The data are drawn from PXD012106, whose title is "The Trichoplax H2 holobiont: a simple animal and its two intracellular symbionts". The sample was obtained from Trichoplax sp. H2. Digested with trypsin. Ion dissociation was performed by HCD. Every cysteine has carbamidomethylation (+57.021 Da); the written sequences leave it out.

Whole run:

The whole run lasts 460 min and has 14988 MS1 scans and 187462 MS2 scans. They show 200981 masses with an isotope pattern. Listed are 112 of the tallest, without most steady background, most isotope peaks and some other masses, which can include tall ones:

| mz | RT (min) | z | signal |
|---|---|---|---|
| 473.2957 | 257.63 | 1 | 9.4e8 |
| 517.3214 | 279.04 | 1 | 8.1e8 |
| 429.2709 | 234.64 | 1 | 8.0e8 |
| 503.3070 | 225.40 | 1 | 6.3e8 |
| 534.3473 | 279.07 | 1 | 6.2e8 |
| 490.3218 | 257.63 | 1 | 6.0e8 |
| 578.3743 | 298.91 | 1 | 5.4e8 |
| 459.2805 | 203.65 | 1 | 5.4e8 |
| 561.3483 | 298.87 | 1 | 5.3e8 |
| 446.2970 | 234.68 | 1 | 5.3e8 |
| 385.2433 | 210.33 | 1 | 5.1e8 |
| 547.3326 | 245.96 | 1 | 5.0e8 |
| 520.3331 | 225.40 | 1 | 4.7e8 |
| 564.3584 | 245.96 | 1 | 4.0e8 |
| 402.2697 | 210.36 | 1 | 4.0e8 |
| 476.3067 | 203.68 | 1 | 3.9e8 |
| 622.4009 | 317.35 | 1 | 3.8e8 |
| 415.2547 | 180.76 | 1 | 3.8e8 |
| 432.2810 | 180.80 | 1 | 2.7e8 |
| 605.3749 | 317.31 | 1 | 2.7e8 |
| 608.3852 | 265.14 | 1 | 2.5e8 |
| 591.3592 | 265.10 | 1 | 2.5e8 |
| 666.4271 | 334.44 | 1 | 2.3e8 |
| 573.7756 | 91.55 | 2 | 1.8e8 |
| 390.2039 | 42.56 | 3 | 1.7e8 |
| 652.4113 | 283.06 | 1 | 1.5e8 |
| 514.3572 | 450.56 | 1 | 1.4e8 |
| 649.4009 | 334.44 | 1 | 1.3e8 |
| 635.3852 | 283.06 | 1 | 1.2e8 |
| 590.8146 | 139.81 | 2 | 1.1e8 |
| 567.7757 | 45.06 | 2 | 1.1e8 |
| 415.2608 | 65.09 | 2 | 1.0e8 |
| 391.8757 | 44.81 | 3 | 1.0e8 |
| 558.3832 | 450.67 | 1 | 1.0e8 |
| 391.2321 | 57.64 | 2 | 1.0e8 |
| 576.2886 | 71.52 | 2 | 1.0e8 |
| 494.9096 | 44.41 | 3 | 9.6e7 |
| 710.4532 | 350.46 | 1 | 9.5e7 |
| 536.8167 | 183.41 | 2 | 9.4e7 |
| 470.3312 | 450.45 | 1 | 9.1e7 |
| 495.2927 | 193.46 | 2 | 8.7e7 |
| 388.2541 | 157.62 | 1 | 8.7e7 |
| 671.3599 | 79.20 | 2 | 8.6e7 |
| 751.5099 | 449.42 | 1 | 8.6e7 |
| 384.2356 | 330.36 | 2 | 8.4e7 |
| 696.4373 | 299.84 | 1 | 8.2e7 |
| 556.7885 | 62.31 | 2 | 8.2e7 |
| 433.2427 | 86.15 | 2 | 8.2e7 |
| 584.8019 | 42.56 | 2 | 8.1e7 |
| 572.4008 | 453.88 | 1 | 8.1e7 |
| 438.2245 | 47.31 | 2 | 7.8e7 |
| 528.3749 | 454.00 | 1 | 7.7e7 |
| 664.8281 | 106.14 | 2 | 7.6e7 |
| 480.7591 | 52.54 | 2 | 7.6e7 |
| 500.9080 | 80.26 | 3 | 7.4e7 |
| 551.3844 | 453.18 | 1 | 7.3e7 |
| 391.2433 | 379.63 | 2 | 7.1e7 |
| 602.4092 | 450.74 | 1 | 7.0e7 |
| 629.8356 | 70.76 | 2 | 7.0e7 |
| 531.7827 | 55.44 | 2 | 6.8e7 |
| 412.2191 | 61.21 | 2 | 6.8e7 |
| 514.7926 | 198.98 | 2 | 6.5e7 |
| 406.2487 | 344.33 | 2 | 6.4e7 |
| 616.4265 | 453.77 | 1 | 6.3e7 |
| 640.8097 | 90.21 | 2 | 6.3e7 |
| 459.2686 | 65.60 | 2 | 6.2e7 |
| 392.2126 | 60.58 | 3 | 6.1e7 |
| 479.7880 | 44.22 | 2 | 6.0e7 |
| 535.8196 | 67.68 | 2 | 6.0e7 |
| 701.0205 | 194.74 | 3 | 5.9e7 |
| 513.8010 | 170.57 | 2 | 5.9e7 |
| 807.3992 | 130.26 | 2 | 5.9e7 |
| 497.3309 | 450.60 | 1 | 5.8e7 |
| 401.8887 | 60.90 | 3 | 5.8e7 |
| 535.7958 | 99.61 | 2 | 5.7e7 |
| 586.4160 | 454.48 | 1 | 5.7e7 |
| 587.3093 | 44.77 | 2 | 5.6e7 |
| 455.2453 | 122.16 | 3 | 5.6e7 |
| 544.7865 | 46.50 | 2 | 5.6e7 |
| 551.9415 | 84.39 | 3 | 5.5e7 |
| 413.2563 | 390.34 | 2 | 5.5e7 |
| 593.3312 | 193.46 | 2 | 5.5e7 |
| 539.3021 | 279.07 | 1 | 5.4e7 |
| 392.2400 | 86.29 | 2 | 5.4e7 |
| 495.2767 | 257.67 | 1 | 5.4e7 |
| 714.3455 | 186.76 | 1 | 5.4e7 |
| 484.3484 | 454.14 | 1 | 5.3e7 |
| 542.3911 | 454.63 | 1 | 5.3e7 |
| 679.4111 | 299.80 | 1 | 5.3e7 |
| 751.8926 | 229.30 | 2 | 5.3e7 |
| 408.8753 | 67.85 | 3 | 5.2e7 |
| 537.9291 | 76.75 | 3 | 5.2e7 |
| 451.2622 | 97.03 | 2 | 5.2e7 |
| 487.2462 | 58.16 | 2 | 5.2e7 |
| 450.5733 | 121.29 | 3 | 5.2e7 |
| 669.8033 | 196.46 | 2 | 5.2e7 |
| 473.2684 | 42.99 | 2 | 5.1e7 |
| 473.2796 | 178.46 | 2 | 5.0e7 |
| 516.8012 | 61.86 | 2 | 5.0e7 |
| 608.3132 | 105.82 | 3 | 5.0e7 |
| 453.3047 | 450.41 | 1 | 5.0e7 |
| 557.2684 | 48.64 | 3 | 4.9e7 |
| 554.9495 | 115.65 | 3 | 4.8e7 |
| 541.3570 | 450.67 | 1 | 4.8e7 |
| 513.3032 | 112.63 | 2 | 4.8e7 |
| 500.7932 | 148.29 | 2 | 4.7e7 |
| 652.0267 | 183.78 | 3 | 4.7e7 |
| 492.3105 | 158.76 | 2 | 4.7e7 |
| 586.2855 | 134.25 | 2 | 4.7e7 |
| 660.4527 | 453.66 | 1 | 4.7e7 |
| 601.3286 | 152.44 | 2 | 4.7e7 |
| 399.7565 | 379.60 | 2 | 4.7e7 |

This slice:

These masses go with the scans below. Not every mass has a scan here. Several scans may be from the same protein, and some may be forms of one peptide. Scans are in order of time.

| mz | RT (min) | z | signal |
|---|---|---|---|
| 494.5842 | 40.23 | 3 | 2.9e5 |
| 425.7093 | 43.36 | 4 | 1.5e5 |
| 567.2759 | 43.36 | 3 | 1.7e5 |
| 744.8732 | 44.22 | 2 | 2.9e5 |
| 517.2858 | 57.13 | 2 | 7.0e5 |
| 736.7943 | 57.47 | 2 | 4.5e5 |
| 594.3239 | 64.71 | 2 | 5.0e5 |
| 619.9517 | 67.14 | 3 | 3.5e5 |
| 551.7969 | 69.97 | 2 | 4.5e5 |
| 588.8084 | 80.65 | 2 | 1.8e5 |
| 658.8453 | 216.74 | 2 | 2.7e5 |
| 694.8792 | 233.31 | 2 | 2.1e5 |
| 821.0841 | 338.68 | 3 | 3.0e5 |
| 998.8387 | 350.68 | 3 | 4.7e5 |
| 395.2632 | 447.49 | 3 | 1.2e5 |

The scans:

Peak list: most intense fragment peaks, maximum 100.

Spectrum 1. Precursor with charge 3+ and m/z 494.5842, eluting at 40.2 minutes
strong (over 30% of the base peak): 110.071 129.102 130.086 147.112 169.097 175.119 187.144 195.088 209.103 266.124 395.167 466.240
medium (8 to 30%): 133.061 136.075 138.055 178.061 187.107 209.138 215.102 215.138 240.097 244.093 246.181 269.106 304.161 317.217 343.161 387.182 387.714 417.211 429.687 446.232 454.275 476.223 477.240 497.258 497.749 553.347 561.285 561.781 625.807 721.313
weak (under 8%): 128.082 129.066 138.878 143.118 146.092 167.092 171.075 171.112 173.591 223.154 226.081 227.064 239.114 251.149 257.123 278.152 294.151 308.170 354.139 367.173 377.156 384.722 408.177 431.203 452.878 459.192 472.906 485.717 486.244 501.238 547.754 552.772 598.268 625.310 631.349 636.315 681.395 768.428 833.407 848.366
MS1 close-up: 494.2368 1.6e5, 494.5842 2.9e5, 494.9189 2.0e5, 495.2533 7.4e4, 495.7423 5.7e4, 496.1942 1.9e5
Likeliest peptide: VDQQQDSQVHAVK
Match probability: 0.99
Protein: Helicase domino (TRIADDRAFT_59226, B3S577, Trichoplax adhaerens)
Ion assignments: 129.102: y(1)-H2O, 110.071: immonium H, 147.112: y(1), 130.086: y(1)-NH3, 454.275: y(4), 187.107: a(2), 317.217: y(3), 215.102: b(2), 561.781: y(10)-NH3(2+), 497.749: y(9)-NH3(2+), 625.807: y(11)-NH3(2+), 246.181: y(2), 561.285: y(10)-H2O(2+), 497.258: y(9)-H2O(2+), 343.161: b(3), 553.347: y(5), 308.170: VHA internal, 768.428: y(7), 384.722: y(7)(2+), 681.395: y(6), 625.310: y(11)-H2O(2+)

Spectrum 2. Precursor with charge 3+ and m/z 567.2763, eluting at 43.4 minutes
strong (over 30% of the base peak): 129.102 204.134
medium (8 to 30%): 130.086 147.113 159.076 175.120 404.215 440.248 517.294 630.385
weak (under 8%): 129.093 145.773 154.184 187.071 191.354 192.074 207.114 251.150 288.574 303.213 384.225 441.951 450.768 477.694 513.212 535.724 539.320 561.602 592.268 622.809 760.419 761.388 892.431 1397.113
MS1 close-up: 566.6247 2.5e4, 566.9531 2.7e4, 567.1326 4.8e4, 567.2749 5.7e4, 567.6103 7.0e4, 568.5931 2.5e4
Likeliest peptide: ASGNHHEAEHLIAEGK
Match probability: 0.90
Protein: Uncharacterized protein (TRIADDRAFT_59511, B3S5L9, Trichoplax adhaerens)
Ion assignments: 129.102: y(1)-H2O, 204.134: y(2), 517.294: y(5), 404.215: y(4), 147.113: y(1), 159.076: b(2), 630.385: y(6), 130.086: y(1)-NH3, 592.268: b(11)(2+), 535.724: b(10)(2+), 384.225: y(7)(2+), 561.602: parent-NH3(3+)

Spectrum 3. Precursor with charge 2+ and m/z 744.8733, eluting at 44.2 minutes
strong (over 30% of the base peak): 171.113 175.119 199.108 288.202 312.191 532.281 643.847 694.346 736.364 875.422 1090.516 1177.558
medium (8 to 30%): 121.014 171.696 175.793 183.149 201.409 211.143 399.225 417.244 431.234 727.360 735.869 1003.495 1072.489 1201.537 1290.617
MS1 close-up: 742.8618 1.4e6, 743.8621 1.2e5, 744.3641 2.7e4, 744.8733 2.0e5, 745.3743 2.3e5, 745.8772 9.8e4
Likeliest peptide: TPLSSQSQQTQQR
Match probability: 0.99
Protein: Helicase domino (TRIADDRAFT_59226, B3S577, Trichoplax adhaerens)
Ion assignments: 1177.558: y(10), 1090.516: y(9), 312.191: b(3), 199.108: b(2), 171.113: a(2), 875.422: y(7), 175.119: y(1), 736.364: parent-NH3(2+), 532.281: y(4), 694.346: y(12)(2+), 1290.617: y(11), 183.149: PL-CO internal, 1003.495: y(8), 735.869: parent-H2O(2+), 399.225: b(4), 211.143: PL internal, 431.234: y(3)

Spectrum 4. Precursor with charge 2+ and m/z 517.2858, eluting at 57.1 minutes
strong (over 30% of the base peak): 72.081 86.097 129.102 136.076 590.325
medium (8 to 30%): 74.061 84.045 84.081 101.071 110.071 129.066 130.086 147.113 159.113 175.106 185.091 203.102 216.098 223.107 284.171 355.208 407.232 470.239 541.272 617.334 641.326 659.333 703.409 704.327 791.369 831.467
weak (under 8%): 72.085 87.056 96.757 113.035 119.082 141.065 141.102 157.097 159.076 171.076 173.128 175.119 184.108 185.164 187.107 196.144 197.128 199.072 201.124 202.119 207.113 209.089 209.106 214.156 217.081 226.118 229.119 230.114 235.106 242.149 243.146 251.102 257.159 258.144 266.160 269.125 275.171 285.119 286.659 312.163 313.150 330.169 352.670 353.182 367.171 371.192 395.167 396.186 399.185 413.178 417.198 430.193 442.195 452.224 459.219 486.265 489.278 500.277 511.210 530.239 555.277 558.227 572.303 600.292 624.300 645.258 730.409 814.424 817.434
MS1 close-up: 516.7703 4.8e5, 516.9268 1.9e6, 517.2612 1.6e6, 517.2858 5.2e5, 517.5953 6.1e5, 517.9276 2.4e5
Likeliest peptide: TTQITTNVR
Match probability: 0.99
Protein: Uncharacterized protein (TRIADDRAFT_59528, B3S5W2, Trichoplax adhaerens)
Ion assignments: 72.081: immonium V, 86.097: immonium L/I, 590.325: y(5), 74.061: a(1), 703.409: y(6), 101.071: immonium Q, 407.232: y(7)-H2O(2+), 831.467: y(7), 175.106: a(2), 185.091: b(2)-H2O, 203.102: b(2), 84.045: immonium Q-NH3, 489.278: y(4), 175.119: y(1), 313.150: b(3)-H2O, 87.056: immonium N, 286.659: y(5)-H2O(2+), 257.159: y(2)-NH3
Probable co-eluting peptide: NKTDISVSYADAHK, 3+, precursor 516.93. Ions: 147.113: y(1), 243.146: b(2), 284.171: y(2), 355.208: y(3), 459.219: b(4), 470.239: y(4), 541.272: y(5), 572.303: b(5), 659.333: b(6), 791.369: y(7)

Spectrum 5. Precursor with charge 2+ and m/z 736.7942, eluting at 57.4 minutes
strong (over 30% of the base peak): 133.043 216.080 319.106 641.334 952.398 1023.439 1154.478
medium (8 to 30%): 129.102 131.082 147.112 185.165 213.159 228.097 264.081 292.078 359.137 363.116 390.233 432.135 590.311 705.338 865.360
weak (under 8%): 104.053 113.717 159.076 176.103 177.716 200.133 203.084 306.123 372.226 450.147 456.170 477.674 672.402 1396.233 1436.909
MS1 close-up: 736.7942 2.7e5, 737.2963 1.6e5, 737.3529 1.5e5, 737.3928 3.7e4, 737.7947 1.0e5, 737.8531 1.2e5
Likeliest peptide: SACMASCDAEGSVK
Match probability: 0.99
Protein: Pre-mRNA processing factor 4 (PRP4)-like domain-containing protein (TRIADDRAFT_21736, B3RNA4, Trichoplax adhaerens)
Ion assignments: 133.043: immonium C(cam), 319.106: b(3), 1023.439: y(10), 952.398: y(9), 1154.478: y(11), 264.081: CM-CO internal, 390.233: y(4), 292.078: CM internal, 705.338: y(7), 363.116: ACM internal, 147.112: y(1), 590.311: y(6), 432.135: b(4)-H2O, 129.102: y(1)-H2O, 131.082: a(2), 372.226: y(4)-H2O, 159.076: b(2), 450.147: b(4), 104.053: immonium M, 203.084: MA internal

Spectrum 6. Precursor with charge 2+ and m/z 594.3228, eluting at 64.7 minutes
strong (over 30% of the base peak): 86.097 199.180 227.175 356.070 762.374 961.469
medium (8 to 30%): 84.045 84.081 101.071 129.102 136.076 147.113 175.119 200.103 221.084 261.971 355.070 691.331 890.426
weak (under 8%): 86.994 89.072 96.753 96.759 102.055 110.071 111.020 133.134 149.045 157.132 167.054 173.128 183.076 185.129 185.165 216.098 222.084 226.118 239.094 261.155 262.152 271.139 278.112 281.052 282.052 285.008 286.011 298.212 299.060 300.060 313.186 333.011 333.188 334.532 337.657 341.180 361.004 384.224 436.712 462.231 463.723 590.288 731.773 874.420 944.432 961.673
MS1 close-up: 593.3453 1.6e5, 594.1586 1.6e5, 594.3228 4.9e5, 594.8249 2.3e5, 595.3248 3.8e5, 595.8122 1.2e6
Likeliest peptide: ILAQATQEASR
Match probability: 0.99
Protein: Uncharacterized protein (TRIADDRAFT_59511, B3S5L9, Trichoplax adhaerens)
Ion assignments: 86.097: immonium L/I, 199.180: a(2), 227.175: b(2), 762.374: y(7), 961.469: y(9), 691.331: y(6), 200.103: AQ internal, 890.426: y(8), 175.119: y(1), 101.071: immonium Q, 84.045: immonium E-H2O, 298.212: b(3), 313.186: LAQ internal, 333.188: y(3), 462.231: y(4), 185.129: LA internal, 384.224: LAQA internal, 157.132: LA-CO internal, 271.139: AQA internal, 590.288: y(5), 436.712: y(8)-H2O(2+), 262.152: y(2), 102.055: immonium E, 337.657: y(6)-NH3(2+)

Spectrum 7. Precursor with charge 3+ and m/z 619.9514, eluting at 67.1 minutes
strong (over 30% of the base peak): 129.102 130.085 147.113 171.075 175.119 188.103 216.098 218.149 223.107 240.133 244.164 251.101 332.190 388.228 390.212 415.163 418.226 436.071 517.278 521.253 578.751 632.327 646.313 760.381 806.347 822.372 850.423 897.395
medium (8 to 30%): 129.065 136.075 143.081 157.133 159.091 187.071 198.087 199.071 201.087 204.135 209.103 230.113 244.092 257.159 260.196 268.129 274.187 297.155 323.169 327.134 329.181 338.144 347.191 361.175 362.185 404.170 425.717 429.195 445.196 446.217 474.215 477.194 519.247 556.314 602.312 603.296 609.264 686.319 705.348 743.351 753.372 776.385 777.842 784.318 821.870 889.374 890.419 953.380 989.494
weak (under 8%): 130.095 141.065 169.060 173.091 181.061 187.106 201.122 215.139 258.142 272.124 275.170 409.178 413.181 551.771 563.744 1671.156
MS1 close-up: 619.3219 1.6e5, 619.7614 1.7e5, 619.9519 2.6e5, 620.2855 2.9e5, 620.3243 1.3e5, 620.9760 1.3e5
Likeliest peptide: NTAEAHSNCIQDVAEAK
Match probability: 0.99
Protein: Uncharacterized protein (TRIADDRAFT_59511, B3S5L9, Trichoplax adhaerens)
Ion assignments: 129.102: y(1)-H2O, 147.113: y(1), 218.149: y(2), 760.381: y(7), 216.098: b(2), 188.103: a(2), 632.327: y(6), 418.226: y(4), 822.372: y(15)(2+)+i, 130.085: y(1)-NH3, 821.870: y(15)(2+), 743.351: y(7)-NH3, 198.087: b(2)-H2O, 347.191: y(3), 686.319: y(12)(2+), 329.181: y(3)-H2O, 199.071: b(2)-NH3, 777.842: y(14)-NH3(2+), 338.144: EAH internal, 404.170: b(8)-H2O(2+), 413.181: b(8)(2+), 272.124: AEA internal, 201.122: y(2)-NH3

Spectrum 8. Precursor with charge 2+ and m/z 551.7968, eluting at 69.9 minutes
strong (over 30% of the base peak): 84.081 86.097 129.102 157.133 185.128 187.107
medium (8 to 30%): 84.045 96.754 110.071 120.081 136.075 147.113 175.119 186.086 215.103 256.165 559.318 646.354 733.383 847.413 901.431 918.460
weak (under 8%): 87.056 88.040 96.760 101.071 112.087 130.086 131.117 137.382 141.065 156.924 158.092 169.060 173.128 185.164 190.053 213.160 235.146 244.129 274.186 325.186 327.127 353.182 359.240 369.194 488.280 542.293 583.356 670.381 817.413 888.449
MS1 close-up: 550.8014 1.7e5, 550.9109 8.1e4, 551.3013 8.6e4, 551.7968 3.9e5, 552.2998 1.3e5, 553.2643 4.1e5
Likeliest peptide: ALANSSAELAR
Match probability: 0.99
Protein: Uncharacterized protein (TRIADDRAFT_59511, B3S5L9, Trichoplax adhaerens)
Ion assignments: 157.133: a(2), 86.097: immonium L/I, 185.128: b(2), 175.119: y(1), 918.460: y(9), 733.383: y(7), 646.354: y(6), 559.318: y(5), 84.045: immonium E-H2O, 186.086: AN internal, 256.165: b(3), 901.431: y(9)-NH3, 87.056: immonium N, 158.092: y(1)-NH3, 542.293: y(5)-NH3, 359.240: y(3), 488.280: y(4), 112.087: immonium R-NH3, 353.182: b(4)-NH3

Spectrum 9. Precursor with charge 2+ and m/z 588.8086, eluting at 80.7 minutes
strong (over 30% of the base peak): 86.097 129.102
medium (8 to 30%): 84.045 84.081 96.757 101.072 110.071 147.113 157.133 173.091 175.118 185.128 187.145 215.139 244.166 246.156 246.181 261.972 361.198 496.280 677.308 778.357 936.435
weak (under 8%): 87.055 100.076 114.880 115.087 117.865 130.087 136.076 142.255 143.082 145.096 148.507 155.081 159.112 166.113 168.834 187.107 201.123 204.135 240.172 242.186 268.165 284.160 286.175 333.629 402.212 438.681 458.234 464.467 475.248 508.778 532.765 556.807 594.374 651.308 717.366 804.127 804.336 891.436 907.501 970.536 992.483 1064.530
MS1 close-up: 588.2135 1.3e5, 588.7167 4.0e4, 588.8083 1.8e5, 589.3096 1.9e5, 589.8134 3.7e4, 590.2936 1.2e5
Likeliest peptide: IATLTSDNDVK
Match probability: 0.99
Protein: Uncharacterized protein (TRIADDRAFT_59511, B3S5L9, Trichoplax adhaerens)
Ion assignments: 86.097: immonium L/I, 129.102: y(1)-H2O, 157.133: a(2), 84.081: immonium K-NH3, 147.113: y(1), 778.357: y(7), 185.128: b(2), 677.308: y(6), 246.181: y(2), 286.175: b(3), 268.165: b(3)-H2O, 130.087: y(1)-NH3, 992.483: y(9), 891.436: y(8), 87.055: immonium N, 475.248: y(4)

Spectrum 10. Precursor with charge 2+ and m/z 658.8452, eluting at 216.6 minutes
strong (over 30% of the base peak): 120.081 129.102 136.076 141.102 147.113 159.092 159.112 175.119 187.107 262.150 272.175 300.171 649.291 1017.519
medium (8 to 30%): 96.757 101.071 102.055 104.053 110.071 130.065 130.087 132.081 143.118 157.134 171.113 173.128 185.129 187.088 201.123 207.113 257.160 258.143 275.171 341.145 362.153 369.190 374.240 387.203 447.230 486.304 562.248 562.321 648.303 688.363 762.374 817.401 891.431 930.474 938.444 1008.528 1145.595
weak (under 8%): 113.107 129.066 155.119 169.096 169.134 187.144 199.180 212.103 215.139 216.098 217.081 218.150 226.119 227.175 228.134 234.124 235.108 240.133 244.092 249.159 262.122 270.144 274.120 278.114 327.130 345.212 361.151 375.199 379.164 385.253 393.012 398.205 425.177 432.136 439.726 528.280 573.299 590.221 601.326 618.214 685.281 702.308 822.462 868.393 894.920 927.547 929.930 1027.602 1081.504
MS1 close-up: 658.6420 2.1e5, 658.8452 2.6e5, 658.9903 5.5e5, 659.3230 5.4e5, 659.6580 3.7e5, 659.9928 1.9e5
Likeliest peptide: LWSLESDTPIR
Match probability: 0.99
Protein: Pre-mRNA processing factor 4 (PRP4)-like domain-containing protein (TRIADDRAFT_21736, B3RNA4, Trichoplax adhaerens)
Ion assignments: 300.171: b(2), 1017.519: y(9), 272.175: a(2), 175.119: y(1), 159.092: immonium W, 486.304: y(4), 817.401: y(7), 102.055: immonium E, 688.363: y(6), 369.190: b(3)-H2O, 387.203: b(3), 385.253: y(3), 601.326: y(5)

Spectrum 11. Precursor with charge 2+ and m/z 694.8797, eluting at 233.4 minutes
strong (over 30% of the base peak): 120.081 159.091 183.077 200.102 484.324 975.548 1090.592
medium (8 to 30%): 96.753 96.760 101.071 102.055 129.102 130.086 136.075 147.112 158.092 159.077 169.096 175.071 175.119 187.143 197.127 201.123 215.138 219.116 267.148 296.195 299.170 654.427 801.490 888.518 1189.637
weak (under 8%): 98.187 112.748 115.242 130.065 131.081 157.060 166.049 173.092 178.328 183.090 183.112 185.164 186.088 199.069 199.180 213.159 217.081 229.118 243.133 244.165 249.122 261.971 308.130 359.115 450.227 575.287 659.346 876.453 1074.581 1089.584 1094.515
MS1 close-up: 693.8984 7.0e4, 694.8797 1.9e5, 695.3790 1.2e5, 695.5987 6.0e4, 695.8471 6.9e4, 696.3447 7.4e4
Likeliest peptide: AQVDSSFGLPIVR
Match probability: 0.99
Protein: Uncharacterized protein (TRIADDRAFT_59528, B3S5W2, Trichoplax adhaerens)
Ion assignments: 200.102: b(2), 120.081: immonium F, 975.548: y(9), 183.077: b(2)-NH3, 1090.592: y(10), 484.324: y(4), 1189.637: y(11), 654.427: y(6), 175.119: y(1), 299.170: b(3), 175.071: SS internal, 888.518: y(8), 801.490: y(7), 158.092: y(1)-NH3, 101.071: immonium Q, 185.164: IV-CO internal, 157.060: SS-H2O internal, 213.159: IV internal

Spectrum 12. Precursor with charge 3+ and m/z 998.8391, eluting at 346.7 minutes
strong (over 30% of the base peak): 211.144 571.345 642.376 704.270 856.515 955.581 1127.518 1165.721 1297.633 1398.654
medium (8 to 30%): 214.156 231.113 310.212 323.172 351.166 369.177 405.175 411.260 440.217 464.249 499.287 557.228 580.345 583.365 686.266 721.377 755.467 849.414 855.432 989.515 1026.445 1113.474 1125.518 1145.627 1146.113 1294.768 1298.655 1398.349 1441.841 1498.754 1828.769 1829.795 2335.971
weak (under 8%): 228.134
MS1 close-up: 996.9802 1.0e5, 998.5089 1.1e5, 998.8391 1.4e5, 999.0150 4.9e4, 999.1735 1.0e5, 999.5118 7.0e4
Likeliest peptide: no confident match

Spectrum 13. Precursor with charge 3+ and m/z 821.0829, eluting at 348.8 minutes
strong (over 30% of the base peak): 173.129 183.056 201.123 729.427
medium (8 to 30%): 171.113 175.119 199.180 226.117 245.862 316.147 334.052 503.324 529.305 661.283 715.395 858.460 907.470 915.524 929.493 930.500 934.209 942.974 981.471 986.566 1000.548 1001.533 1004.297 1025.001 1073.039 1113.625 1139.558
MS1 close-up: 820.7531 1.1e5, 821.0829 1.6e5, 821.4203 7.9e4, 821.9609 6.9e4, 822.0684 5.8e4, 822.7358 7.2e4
Likeliest peptide: no confident match

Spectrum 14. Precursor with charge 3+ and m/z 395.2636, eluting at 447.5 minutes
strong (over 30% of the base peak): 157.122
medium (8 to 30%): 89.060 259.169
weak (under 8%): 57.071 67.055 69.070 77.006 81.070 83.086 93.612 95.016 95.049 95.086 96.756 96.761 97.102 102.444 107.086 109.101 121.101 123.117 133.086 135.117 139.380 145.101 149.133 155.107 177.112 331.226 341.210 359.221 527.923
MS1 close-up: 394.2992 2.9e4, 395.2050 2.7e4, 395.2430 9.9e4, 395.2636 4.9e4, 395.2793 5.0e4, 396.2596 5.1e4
Likeliest peptide: LSKPKLIKEK
Match probability: 0.30
Protein: Uncharacterized protein (TRIADDRAFT_59511, B3S5L9, Trichoplax adhaerens), if the peptide is right
Ion assignments: 259.169: y(4)(2+)

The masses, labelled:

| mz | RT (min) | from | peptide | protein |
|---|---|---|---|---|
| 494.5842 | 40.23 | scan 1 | VDQQQDSQVHAVK | Helicase domino (B3S577) |
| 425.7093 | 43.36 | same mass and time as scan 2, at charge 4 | ASGNHHEAEHLIAEGK | Uncharacterized protein (B3S5L9) |
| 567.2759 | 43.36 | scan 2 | ASGNHHEAEHLIAEGK | Uncharacterized protein (B3S5L9) |
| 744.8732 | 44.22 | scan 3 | TPLSSQSQQTQQR | Helicase domino (B3S577) |
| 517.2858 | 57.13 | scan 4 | TTQITTNVR | Uncharacterized protein (B3S5W2) |
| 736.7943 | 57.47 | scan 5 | SACMASCDAEGSVK | Pre-mRNA processing factor 4 (PRP4)-like domain-containing protein (B3RNA4) |
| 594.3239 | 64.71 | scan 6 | ILAQATQEASR | Uncharacterized protein (B3S5L9) |
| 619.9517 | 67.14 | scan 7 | NTAEAHSNCIQDVAEAK | Uncharacterized protein (B3S5L9) |
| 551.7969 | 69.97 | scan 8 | ALANSSAELAR | Uncharacterized protein (B3S5L9) |
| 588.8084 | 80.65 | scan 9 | IATLTSDNDVK | Uncharacterized protein (B3S5L9) |
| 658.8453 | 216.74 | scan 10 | LWSLESDTPIR | Pre-mRNA processing factor 4 (PRP4)-like domain-containing protein (B3RNA4) |
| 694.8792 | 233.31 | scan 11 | AQVDSSFGLPIVR | Uncharacterized protein (B3S5W2) |
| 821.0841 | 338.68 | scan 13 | unknown | - |
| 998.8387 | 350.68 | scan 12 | unknown | - |
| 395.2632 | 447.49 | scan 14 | LSKPKLIKEK (only a guess) | Uncharacterized protein (B3S5L9), if the peptide is right |

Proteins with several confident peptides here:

- Scans 1 and 3: 2 peptides of Helicase domino (TRIADDRAFT_59226, B3S577, Trichoplax adhaerens). These scans cover residues 61-73 and 2254-2266 of its 2314 residues.
- Scans 2, 6, 7, 8 and 9: 5 peptides of Uncharacterized protein (TRIADDRAFT_59511, B3S5L9, Trichoplax adhaerens). These scans cover residues 1964-1974, 2725-2735, 5154-5169, 5251-5261 and 5706-5722 of its 6543 residues. Scan 14 may belong here too.
- Scans 4 and 11: 2 peptides of Uncharacterized protein (TRIADDRAFT_59528, B3S5W2, Trichoplax adhaerens). These scans cover residues 399-420 of its 815 residues.
- Scans 5 and 10: 2 peptides of Pre-mRNA processing factor 4 (PRP4)-like domain-containing protein (TRIADDRAFT_21736, B3RNA4, Trichoplax adhaerens). These scans cover residues 257-281 of its 484 residues.